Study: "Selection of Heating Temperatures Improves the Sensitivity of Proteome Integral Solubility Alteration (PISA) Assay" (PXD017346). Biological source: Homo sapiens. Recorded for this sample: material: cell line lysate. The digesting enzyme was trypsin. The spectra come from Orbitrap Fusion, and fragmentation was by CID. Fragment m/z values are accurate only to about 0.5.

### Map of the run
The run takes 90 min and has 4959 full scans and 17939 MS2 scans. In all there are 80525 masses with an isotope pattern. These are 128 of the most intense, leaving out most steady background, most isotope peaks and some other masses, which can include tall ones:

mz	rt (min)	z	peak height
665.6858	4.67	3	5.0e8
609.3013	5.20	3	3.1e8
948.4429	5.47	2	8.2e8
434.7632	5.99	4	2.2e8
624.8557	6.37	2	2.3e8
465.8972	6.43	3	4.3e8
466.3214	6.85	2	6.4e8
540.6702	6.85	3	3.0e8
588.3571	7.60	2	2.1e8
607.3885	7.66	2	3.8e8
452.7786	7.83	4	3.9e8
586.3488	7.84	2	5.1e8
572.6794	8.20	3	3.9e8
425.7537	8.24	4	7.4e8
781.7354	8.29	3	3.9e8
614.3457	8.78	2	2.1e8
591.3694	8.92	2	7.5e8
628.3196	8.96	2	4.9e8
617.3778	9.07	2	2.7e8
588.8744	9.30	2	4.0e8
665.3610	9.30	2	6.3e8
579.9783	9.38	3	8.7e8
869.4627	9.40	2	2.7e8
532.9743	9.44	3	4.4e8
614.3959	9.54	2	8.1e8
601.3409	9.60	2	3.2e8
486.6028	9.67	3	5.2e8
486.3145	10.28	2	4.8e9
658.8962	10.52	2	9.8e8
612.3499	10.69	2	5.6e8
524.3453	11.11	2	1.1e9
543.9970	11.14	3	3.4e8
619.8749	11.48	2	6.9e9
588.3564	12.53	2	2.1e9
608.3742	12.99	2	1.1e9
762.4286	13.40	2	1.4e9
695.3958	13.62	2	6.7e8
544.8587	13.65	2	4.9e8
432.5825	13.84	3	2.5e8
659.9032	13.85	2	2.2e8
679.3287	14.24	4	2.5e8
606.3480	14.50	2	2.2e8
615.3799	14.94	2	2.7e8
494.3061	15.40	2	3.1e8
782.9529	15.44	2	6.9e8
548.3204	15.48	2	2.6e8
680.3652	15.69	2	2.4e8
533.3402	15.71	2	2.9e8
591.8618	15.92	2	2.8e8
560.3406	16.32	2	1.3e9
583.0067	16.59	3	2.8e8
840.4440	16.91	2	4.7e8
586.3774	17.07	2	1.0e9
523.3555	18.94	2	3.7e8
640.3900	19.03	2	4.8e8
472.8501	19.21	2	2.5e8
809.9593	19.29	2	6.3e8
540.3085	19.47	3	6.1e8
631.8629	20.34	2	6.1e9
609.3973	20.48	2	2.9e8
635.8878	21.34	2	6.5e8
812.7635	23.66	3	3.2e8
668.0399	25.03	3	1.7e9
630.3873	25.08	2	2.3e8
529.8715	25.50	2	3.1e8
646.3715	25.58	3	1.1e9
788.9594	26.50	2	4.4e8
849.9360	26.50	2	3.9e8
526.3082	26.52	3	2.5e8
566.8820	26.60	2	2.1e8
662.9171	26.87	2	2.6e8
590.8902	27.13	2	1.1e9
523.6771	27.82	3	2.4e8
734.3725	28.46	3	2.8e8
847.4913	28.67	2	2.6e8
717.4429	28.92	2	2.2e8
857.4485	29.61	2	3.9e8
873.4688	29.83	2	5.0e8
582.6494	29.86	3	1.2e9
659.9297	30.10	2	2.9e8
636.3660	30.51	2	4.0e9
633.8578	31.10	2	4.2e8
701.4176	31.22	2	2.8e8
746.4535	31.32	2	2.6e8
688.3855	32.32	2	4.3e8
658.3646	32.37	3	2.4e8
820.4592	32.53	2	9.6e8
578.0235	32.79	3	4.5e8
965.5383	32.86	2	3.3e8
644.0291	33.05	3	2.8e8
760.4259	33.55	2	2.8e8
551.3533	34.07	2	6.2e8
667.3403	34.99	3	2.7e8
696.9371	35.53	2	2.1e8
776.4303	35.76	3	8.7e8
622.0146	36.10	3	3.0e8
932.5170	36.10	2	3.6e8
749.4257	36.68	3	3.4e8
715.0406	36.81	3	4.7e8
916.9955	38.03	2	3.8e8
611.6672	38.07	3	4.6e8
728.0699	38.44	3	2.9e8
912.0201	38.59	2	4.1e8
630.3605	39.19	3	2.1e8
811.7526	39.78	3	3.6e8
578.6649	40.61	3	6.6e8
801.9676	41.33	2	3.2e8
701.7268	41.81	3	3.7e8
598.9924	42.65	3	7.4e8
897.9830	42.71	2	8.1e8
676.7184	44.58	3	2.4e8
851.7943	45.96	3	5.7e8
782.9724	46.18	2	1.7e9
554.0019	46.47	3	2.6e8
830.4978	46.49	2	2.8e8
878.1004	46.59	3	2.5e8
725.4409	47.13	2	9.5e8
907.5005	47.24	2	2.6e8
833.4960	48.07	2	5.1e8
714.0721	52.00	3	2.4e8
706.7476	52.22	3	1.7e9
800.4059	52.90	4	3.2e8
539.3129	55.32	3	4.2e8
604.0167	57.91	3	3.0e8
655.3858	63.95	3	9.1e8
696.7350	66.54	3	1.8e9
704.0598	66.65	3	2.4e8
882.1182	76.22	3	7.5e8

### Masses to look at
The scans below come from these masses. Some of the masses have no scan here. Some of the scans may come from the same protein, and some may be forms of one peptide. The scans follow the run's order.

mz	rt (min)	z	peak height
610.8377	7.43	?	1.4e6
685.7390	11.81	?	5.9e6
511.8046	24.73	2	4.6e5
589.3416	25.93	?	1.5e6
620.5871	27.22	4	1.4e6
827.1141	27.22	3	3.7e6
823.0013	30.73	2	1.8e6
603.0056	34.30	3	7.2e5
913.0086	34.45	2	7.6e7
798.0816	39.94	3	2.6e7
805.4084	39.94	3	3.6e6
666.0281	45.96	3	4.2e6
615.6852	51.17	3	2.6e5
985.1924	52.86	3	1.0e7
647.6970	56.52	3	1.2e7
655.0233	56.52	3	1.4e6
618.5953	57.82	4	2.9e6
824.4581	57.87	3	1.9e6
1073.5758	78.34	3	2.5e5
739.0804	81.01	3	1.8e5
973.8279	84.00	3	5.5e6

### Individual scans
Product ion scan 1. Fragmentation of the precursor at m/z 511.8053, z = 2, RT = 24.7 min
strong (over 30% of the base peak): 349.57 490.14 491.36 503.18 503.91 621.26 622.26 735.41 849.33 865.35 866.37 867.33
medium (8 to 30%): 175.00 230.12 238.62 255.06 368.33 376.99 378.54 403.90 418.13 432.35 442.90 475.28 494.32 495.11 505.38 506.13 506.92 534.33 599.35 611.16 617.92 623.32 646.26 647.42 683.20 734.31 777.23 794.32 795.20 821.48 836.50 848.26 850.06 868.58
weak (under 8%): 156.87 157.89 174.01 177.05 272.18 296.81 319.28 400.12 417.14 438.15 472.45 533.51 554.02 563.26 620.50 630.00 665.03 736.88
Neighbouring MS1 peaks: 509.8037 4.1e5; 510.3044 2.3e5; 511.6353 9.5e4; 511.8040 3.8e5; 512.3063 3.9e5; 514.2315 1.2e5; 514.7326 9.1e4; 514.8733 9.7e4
Potential peptides: unidentified

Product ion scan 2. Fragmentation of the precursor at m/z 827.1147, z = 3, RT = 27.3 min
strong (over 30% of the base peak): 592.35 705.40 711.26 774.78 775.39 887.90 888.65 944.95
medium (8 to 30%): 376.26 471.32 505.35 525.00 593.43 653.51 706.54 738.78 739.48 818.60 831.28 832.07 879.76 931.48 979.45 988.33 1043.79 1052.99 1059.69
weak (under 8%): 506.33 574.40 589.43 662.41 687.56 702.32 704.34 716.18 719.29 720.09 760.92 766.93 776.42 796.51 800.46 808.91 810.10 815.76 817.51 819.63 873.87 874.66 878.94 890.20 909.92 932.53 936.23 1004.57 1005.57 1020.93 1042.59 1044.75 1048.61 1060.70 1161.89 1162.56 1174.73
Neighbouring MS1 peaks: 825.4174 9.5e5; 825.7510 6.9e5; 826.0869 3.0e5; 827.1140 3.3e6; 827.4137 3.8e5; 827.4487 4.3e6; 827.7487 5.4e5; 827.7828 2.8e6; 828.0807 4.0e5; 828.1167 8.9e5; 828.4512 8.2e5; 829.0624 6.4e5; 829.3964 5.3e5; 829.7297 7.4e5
Potential peptides:
* [+229.1629]-LQPHPMDEQDQLLLSEK[+229.1629]: confident
Source protein: Isoform 3 of Protein RUFY3 (RUFY3, Q7L099-3) (or a close relative)
Annotated peaks:
376.26	y1+
471.32	b2+
505.35	y2+
506.33	y2+ isotope
525.00	b7++
574.40	y3-H2O+
589.43	b8++
592.35	y3+
593.43	y3+ isotope
653.51	b9++
705.40	y4+ or b4+
711.26	b10++
774.78	b11++
800.46	y5-H2O+
818.60	y5+
819.63	y5+ isotope
831.28	b12++
887.90	y13++ or b13++
931.48	y6+
932.53	y6+ isotope
944.95	b14++
979.45	b15-NH3++ or b15-H2O++
988.33	b15++
1042.59	y7-NH3+
1043.79	b16-H2O++
1048.61	b7+
1052.99	b16++
1059.69	y7+
1060.70	y7+ isotope
1174.73	y8+

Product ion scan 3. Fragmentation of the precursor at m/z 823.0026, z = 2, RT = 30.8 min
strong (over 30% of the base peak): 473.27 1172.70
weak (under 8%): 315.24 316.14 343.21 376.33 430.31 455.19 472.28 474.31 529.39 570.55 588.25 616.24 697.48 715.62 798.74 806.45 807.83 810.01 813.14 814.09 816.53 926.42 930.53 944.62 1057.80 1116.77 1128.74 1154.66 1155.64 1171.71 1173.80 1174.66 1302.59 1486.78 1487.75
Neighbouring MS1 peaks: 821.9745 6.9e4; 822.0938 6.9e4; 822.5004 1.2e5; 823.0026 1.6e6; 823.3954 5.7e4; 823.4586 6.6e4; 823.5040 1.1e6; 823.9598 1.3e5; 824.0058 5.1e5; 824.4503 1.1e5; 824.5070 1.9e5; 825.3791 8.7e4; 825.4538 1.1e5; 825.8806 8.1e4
Potential peptides:
* [+229.1629]-LSVSVTQLDPK[+229.1629]: confident
Source protein: Actin-binding protein WASF1 (WASF1, Q92558)
Annotated peaks:
343.21	b1+
376.33	y1+
430.31	b2+
473.27	y2+
474.31	y2+ isotope
529.39	b3+
616.24	b4+
697.48	b5-H2O+
715.62	b5+
814.09	p-H2O++
816.53	b6+
930.53	y6+
944.62	b7+
1057.80	b8+
1116.77	y8+
1154.66	b9-H2O+
1172.70	b9+
1173.80	b9+ isotope
1302.59	y10+

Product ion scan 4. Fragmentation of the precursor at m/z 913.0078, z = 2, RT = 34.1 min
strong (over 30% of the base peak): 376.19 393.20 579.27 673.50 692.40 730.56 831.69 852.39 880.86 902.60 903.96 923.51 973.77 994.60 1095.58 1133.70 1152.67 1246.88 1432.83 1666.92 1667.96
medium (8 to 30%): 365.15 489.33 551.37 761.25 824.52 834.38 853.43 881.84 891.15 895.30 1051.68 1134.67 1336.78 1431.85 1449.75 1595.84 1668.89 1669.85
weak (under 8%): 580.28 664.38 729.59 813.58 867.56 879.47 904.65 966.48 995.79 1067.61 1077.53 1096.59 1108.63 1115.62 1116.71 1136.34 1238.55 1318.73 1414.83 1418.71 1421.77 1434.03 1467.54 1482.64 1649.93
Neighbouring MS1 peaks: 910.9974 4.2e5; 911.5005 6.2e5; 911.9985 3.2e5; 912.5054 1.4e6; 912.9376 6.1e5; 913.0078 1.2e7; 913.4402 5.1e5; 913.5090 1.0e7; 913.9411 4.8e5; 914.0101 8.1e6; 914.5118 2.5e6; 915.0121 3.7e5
Potential peptides:
* [+229.1629]-YWLC[+57.0215]AATGPSIK[+229.1629]: confident
Source protein: Small ribosomal subunit protein RACK1 (RACK1, P63244)
Annotated peaks:
365.15	a1+
376.19	y1+
393.20	b1+
489.33	y2+
551.37	a2+
579.27	b2+
580.28	b2+ isotope
664.38	a3+
673.50	y4+
692.40	b3+
730.56	y5+
813.58	y6-H2O+
824.52	a4+
831.69	y6+
834.38	b4-H2O+
852.39	b4+
853.43	b4+ isotope
902.60	y7+
903.96	p-H2O++
923.51	b5+
966.48	a6+
973.77	y8+
994.60	b6+
995.79	b6+ isotope
1067.61	a7+
1077.53	b7-H2O+
1095.58	b7+
1096.59	b7+ isotope
1115.62	y9-H2O+
1116.71	y9-NH3+
1133.70	y9+
1134.67	y9+ isotope
1152.67	b8+
1246.88	y10+
1318.73	b10-H2O+
1336.78	b10+
1414.83	y11-H2O+
1421.77	a11+
1431.85	b11-H2O+
1432.83	y11+
1449.75	b11+

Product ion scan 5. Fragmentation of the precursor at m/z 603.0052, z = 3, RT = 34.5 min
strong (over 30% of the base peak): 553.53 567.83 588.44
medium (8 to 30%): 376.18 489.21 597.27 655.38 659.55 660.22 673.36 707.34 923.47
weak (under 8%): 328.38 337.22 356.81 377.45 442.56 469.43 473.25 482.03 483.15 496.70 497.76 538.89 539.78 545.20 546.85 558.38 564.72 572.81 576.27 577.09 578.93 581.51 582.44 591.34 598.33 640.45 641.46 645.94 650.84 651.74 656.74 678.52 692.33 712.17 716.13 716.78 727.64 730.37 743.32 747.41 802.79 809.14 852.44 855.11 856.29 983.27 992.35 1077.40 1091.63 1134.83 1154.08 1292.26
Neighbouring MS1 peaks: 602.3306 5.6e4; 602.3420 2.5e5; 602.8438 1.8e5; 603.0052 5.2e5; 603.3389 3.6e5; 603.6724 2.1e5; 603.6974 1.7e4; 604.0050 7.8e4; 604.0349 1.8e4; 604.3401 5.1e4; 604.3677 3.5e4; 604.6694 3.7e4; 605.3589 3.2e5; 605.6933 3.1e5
Relative to scan 4, the neutral mass is about 18.01 Da lighter. The peaks in common include that scan's b3+, b4+, b5+, y1+, y2+, y4+ and y5+. Shifted by that mass: scan 4's b7+ to 1077.40.
Potential peptides:
* [+229.1629]-YWLC[+57.0215]AAT[-18.0106]GPSIK[+229.1629]: probable
Source protein: Small ribosomal subunit protein RACK1 (RACK1, P63244)
Annotated peaks:
376.18	y1+
489.21	y2+
567.83	b8++
576.27	y3+
597.27	p-H2O+++
655.38	y4-H2O+
659.55	b10++
673.36	y4+
692.33	b3+
707.34	b11-H2O++
730.37	y5+
852.44	b4+
923.47	b5+
1077.40	b7+

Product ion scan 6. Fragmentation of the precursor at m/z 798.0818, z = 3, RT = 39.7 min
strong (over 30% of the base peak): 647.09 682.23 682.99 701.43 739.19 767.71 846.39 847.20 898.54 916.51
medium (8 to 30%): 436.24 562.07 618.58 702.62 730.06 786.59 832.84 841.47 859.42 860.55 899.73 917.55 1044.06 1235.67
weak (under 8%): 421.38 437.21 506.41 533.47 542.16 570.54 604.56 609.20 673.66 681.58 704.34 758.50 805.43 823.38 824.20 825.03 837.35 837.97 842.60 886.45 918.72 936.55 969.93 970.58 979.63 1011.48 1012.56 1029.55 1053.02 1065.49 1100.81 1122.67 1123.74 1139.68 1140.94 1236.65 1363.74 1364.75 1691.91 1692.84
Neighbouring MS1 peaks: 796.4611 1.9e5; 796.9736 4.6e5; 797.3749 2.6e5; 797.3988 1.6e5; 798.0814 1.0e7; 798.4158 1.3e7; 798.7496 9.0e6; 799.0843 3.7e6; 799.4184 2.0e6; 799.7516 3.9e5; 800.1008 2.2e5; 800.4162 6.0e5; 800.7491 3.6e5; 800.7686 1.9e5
Potential peptides:
* [+229.1629]-FGQAATMEGIGAIGGTPPAFNR: confident
Source protein: Non-POU domain-containing octamer-binding protein (NONO, Q15233)
Annotated peaks:
436.24	y3+
437.21	y3+ isotope
562.07	b9++
618.58	b10++
647.09	b11++
682.23	b12++
701.43	y6+
702.62	y6+ isotope
704.34	b5+
730.06	b13-H2O++
739.19	b13++
758.50	b14-H2O++
767.71	b14++
805.43	b6+
841.47	y8-H2O+
842.60	y8-H2O+ isotope
846.39	b16++
859.42	y8+
860.55	y8+ isotope
898.54	y9-H2O+
899.73	y9-H2O+ isotope
916.51	y9+
917.55	y9+ isotope
936.55	b7+
1011.48	y10-H2O+
1029.55	y10+
1065.49	b8+
1122.67	b9+
1123.74	b9+ isotope
1139.68	y12-H2O+
1235.67	b10+
1236.65	b10+ isotope
1363.74	b12+
1364.75	b12+ isotope
1691.91	b16+
1692.84	b16+ isotope

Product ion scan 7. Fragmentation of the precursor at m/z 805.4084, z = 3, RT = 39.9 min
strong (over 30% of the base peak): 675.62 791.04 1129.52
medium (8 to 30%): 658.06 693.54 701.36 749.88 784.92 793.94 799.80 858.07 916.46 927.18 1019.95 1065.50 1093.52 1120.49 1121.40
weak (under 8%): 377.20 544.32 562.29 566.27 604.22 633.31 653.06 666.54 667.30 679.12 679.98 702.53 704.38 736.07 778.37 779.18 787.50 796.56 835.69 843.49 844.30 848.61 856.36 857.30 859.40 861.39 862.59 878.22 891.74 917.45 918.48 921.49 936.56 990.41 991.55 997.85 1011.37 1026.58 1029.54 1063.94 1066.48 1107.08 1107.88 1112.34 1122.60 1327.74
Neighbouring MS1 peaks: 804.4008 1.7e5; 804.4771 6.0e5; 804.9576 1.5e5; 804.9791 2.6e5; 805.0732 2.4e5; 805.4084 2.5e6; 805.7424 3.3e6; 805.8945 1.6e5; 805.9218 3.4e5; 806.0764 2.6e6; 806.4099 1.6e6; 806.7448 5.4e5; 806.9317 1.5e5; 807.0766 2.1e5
Potential peptides: no confident match

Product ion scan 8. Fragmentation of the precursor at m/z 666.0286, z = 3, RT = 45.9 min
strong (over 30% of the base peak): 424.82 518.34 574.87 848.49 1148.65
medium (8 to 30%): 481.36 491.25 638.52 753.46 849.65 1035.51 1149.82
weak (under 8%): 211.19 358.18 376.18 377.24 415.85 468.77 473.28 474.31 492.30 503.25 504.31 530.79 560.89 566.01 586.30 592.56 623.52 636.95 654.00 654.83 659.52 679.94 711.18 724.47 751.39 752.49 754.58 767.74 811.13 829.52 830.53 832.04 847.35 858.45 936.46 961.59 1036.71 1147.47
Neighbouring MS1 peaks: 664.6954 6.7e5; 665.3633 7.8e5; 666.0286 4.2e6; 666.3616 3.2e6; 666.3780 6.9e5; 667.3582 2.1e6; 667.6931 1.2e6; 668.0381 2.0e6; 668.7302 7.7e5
Potential peptides:
* [+229.1629]-ESYDPDVIPLFDK[+229.1629]: confident
Source protein: Biorientation of chromosomes in cell division protein 1-like 1 (BOD1L1, Q8NFC6)
Annotated peaks:
358.18	y1-H2O+
424.82	y5++
473.28	y2-H2O+
481.36	y6++
491.25	y2+
492.30	y2+ isotope
518.34	b7++
574.87	b8++
623.52	b9++
636.95	y9++
638.52	y3+
679.94	b10++
724.47	b4+
751.39	y4+
752.49	y4+ isotope
753.46	b11++
848.49	y5+
849.65	y5+ isotope
936.46	b6+
1035.51	b7+
1036.71	b7+ isotope
1148.65	b8+
1149.82	b8+ isotope

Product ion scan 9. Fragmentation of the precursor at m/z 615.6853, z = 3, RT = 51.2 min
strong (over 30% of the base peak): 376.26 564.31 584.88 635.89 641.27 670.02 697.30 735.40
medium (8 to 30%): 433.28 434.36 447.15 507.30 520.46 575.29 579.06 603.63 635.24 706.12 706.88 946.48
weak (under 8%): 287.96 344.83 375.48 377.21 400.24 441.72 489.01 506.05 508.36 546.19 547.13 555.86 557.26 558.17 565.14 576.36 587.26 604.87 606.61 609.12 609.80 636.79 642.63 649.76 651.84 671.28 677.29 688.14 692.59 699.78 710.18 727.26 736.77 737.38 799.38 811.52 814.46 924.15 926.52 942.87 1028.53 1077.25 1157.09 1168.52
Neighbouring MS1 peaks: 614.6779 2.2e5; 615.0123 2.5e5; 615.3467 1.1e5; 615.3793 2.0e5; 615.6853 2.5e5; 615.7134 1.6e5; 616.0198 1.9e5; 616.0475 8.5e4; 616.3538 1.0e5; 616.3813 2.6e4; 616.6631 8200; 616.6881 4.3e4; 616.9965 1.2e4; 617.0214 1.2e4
Potential peptides:
* [+229.1629]-DELPIEIELGMK[+229.1629]: probable
Source protein: E3 ubiquitin-protein transferase RMND5B (RMND5B, Q96G75)
Annotated peaks:
376.26	y1+
377.21	y1+ isotope
507.30	y2+
508.36	y2+ isotope
520.46	b7++
564.31	y3+
565.14	y3+ isotope
584.88	b8++
587.26	b3+
641.27	b9++
670.02	b10++
735.40	b11++
926.52	b6+
1168.52	b8+

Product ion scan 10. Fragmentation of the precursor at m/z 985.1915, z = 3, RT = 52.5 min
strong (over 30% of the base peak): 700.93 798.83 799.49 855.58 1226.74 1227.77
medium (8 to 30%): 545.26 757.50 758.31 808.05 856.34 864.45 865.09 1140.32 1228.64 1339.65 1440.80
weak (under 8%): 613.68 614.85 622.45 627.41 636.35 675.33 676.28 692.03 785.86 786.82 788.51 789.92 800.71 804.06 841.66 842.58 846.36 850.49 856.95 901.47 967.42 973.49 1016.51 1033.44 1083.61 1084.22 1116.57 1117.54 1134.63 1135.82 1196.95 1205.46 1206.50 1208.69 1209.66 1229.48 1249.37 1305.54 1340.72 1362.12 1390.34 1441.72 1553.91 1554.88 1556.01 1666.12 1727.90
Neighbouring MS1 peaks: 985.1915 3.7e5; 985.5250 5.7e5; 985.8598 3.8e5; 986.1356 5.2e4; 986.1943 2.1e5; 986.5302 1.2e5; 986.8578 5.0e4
Potential peptides:
* [+229.1629]-SLDASTQTTHELTIPNNLIGC[+57.0215]IIGR: confident
Source protein: Poly(rC)-binding protein 1 (PCBP1, Q15365)
Annotated peaks:
545.26	b3+
636.35	b10++
675.33	y6+
700.93	b11++
757.50	b12++
788.51	y7+
798.83	b13-H2O++
808.05	b13++
855.58	b14-H2O++
864.45	b14++
901.47	y8+
1016.51	b8-NH3+
1033.44	b8+
1083.61	b18++
1116.57	b9-H2O+
1134.63	b9+
1140.32	b19++
1208.69	y11-H2O+
1226.74	y11+
1227.77	y11+ isotope
1339.65	y12+
1340.72	y12+ isotope
1390.34	b24++
1440.80	y13+
1441.72	y13+ isotope
1553.91	y14+
1554.88	y14+ isotope
1727.90	b14+

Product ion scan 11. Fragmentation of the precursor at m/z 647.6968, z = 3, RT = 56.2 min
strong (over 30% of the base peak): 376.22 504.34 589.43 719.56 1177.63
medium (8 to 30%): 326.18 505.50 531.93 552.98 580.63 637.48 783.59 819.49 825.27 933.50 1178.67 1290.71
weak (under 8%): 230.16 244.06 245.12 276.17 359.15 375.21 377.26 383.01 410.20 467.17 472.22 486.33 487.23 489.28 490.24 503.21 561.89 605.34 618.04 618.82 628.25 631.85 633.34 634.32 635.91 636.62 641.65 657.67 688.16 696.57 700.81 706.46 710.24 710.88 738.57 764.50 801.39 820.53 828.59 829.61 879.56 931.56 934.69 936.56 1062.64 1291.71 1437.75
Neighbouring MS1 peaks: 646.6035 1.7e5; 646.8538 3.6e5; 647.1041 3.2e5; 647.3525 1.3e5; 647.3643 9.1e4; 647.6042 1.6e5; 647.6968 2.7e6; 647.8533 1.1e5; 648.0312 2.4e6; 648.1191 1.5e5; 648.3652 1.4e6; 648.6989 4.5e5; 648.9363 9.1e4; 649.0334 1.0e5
Potential peptides:
* [+229.1629]-LFDTLNEDLFQK[+229.1629]: confident
Source protein: Heat shock 70 kDa protein 13 (HSPA13, P48723)
Annotated peaks:
326.18	y3++
376.22	y1+
377.26	y1+ isotope
467.17	b6++
472.22	b2-H2O+
486.33	y2-H2O+
490.24	b2+
504.34	y2+
505.50	y2+ isotope
531.93	b7++
552.98	y7-H2O++
561.89	y7++
580.63	b8-H2O++
589.43	b8++
605.34	b3+
706.46	b4+
719.56	b10++
764.50	y4+
783.59	b11++
801.39	b5-H2O+
819.49	b5+
820.53	b5+ isotope
879.56	y5+
933.50	b6+
934.69	b6+ isotope
1062.64	b7+
1177.63	b8+
1178.67	b8+ isotope
1290.71	b9+
1291.71	b9+ isotope
1437.75	b10+

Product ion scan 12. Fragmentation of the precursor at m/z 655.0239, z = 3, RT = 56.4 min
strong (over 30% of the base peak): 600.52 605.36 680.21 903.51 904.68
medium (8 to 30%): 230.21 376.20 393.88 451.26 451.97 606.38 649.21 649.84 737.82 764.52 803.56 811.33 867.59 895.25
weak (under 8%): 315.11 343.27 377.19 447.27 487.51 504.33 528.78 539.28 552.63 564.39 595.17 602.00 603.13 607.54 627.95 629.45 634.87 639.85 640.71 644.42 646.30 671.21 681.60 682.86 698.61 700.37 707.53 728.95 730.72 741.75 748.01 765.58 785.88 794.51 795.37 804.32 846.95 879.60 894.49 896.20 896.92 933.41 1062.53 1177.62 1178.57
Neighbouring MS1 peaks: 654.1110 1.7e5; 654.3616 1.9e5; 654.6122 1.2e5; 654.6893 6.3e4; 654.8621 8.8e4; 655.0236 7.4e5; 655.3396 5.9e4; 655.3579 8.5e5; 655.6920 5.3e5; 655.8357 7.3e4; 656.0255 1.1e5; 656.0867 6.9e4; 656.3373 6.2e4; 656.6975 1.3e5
Compared with scan 11, the neutral mass is about 21.98 Da heavier. Shared peaks include that scan's b3+, b6+, b7+, y1+, y2+ and y4+. Moved by the same mass, divided by the ion's charge: scan 11's b8++ to 600.52, b11++ to 794.51.
Potential peptides:
* [+229.1629]-LFDTLNEDLFQK[+229.1629], carrying a sodium ion in place of a proton (+21.982 Da) at an undetermined site: probable
Source protein: Heat shock 70 kDa protein 13 (HSPA13, P48723)
Annotated peaks:
343.27	b1+
376.20	y1+
377.19	y1+ isotope
451.26	y5++
504.33	y2+
600.52	b8++
605.36	b3+
606.38	b3+ isotope
629.45	y8++
649.21	p-H2O+++
680.21	y9++
737.82	y10++
764.52	y4+
765.58	y4+ isotope
794.51	b11++
811.33	y11++
933.41	b6+
1062.53	b7+

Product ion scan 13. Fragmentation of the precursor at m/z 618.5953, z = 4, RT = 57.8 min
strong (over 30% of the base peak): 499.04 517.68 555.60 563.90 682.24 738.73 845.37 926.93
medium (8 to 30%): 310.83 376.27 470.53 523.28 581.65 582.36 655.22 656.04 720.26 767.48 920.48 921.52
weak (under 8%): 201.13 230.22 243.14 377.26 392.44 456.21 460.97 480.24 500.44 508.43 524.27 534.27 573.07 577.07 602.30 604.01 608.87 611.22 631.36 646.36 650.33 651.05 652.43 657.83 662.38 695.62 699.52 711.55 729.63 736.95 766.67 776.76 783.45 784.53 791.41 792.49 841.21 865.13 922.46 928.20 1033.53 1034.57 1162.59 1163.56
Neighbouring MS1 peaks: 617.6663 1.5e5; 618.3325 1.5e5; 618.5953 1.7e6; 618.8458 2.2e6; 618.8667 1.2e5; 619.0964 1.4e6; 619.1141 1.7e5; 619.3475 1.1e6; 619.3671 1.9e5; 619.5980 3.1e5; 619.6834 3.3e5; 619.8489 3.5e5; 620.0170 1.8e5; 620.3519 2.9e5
Potential peptides:
* [+229.1629]-IFTAEELEAEIGRYPFK[+229.1629]: confident
Source protein: Heat shock 70 kDa protein 13 (HSPA13, P48723)
Annotated peaks:
310.83	y3++
376.27	y1+
377.26	y1+ isotope
392.44	y4++
470.53	y5++
499.04	y6++
523.28	y2+
524.27	y2+ isotope
555.60	y7++
581.65	b8++
655.22	y9++
662.38	b4+
682.24	b10++
720.26	y10++
738.73	b11++
776.76	y11++
783.45	y4+
784.53	y4+ isotope
791.41	b5+
792.49	b5+ isotope
845.37	b13++
920.48	b6+
921.52	b6+ isotope
926.93	b14++
1033.53	b7+
1034.57	b7+ isotope
1162.59	b8+
1163.56	b8+ isotope

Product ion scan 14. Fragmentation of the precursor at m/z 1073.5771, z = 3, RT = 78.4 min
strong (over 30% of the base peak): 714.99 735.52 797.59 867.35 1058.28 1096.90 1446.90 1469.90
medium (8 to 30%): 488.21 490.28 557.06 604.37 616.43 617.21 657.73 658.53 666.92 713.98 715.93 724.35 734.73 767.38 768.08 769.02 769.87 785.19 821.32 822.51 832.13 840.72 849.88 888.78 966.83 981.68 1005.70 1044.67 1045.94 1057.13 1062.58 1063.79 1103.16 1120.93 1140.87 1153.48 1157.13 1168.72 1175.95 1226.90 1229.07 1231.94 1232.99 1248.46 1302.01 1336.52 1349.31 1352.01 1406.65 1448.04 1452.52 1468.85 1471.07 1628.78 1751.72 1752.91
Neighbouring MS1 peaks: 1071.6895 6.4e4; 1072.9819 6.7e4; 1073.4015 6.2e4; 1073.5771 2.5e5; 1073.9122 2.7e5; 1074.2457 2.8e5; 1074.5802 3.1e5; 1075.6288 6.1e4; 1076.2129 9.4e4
Potential peptides:
* [+229.1629]-SQATGFPSLITIFSAPNYLDVYNNK[+229.1629]: probable
Source protein: Serine/threonine-protein phosphatase 2B catalytic subunit gamma isoform (PPP3CC, P48454)
Annotated peaks:
490.28	y2+
604.37	y3+
767.38	y4+
840.72	b14++
867.35	b15-H2O++
981.68	y6+
1005.70	b8+
1226.90	b21++
1231.94	b10+
1232.99	b10+ isotope
1302.01	y21++
1468.85	y10+

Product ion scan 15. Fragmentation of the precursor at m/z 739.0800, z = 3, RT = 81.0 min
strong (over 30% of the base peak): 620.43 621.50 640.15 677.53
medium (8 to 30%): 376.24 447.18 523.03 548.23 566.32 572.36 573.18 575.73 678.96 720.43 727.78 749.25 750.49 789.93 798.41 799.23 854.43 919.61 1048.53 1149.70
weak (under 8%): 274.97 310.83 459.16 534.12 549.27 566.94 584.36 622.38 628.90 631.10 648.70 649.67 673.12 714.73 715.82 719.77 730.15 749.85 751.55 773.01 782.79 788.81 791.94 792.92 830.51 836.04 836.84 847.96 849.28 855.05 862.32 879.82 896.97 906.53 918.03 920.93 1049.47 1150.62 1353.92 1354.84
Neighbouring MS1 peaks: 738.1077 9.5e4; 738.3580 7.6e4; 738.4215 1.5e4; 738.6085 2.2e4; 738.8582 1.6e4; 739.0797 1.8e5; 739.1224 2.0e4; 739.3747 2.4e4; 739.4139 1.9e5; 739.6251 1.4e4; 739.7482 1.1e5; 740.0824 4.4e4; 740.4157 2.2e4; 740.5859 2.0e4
Potential peptides:
* [+229.1629]-AIFDQLMTFGIEPFK[+229.1629]: confident
Source protein: Condensin complex subunit 3 (NCAPG, Q9BPX3)
Annotated peaks:
310.83	y3++
376.24	y1+
523.03	y2+
566.32	b8-H2O++
584.36	y8++
620.43	y3+
621.50	y3+ isotope
640.15	b9-H2O++
677.53	b10++
749.25	y4+
798.41	b12++
919.61	y6+
1048.53	b7+
1149.70	b8+

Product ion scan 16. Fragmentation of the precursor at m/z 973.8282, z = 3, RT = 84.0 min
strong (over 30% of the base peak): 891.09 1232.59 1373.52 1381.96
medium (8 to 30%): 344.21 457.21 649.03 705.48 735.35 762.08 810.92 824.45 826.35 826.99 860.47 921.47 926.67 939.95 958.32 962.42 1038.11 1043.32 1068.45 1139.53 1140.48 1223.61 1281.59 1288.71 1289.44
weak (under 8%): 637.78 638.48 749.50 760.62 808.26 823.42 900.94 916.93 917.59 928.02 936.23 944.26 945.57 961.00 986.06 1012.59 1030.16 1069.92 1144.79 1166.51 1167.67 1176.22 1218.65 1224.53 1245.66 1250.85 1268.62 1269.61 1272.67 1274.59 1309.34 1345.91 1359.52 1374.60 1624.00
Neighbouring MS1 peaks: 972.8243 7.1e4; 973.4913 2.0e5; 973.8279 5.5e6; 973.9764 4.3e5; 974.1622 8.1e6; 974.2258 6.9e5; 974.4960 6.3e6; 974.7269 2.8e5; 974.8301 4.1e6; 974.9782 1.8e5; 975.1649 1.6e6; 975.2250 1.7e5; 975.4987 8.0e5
Potential peptides:
* [+229.1629]-NLPQYVSNELLEEAFSVFGQVER and a sodium ion in place of a proton (+21.982 Da), position not fixed by the fragments: possible
Source protein: Non-POU domain-containing octamer-binding protein (NONO, Q15233), if the peptide is right
Annotated peaks:
344.21	b1+
457.21	b2+
649.03	b9++
705.48	b10++
735.35	y6+
762.08	b11++
826.35	b12++
891.09	b13++
917.59	b14-H2O++
921.47	y8+
926.67	b14++
1038.11	y18++
1043.32	b16++
1068.45	y9+
1139.53	y10+
1140.48	y10+ isotope
1166.51	b18++
1232.59	y21++
1268.62	y11+
1269.61	y11+ isotope
1288.71	y22++
1373.52	b22++

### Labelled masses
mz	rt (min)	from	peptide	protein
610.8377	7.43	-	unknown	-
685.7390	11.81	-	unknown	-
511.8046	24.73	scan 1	unknown	-
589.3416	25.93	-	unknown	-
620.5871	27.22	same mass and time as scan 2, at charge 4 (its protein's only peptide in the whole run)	[+229.1629]-LQPHPMDEQDQLLLSEK[+229.1629]	RUFY3 (or a close relative) (rests on one peptide)
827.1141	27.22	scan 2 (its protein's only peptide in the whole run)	[+229.1629]-LQPHPMDEQDQLLLSEK[+229.1629]	RUFY3 (or a close relative) (rests on one peptide)
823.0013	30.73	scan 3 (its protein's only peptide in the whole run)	[+229.1629]-LSVSVTQLDPK[+229.1629]	WASF1 (rests on one peptide)
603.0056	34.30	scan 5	[+229.1629]-YWLC[+57.0215]AAT[-18.0106]GPSIK[+229.1629]	RACK1
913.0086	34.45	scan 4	[+229.1629]-YWLC[+57.0215]AATGPSIK[+229.1629]	RACK1
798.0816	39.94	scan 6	[+229.1629]-FGQAATMEGIGAIGGTPPAFNR	NONO
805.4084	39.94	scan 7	unknown	-
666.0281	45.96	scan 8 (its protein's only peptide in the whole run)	[+229.1629]-ESYDPDVIPLFDK[+229.1629]	BOD1L1 (rests on one peptide)
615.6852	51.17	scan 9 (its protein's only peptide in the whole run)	[+229.1629]-DELPIEIELGMK[+229.1629]	RMND5B (rests on one peptide)
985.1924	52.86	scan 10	[+229.1629]-SLDASTQTTHELTIPNNLIGC[+57.0215]IIGR	PCBP1
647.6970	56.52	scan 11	[+229.1629]-LFDTLNEDLFQK[+229.1629]	HSPA13
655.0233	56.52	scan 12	[+229.1629]-LFDTLNEDLFQK[+229.1629] with a sodium ion in place of a proton (+21.982 Da) (unlocalised)	HSPA13
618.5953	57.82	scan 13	[+229.1629]-IFTAEELEAEIGRYPFK[+229.1629]	HSPA13
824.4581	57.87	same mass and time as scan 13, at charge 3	[+229.1629]-IFTAEELEAEIGRYPFK[+229.1629]	HSPA13
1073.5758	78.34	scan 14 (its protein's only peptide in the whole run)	[+229.1629]-SQATGFPSLITIFSAPNYLDVYNNK[+229.1629]	PPP3CC (rests on one peptide)
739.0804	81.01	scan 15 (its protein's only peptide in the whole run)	[+229.1629]-AIFDQLMTFGIEPFK[+229.1629]	NCAPG (rests on one peptide)
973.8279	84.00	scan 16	[+229.1629]-NLPQYVSNELLEEAFSVFGQVER and a sodium ion in place of a proton (+21.982 Da), position not fixed by the fragments (only a guess)	NONO, if the peptide is right

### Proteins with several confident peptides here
- Scans 11, 12 and 13: 2 peptides of Heat shock 70 kDa protein 13 (HSPA13, P48723). These scans cover residues 106-122 and 369-380 of its 471 residues.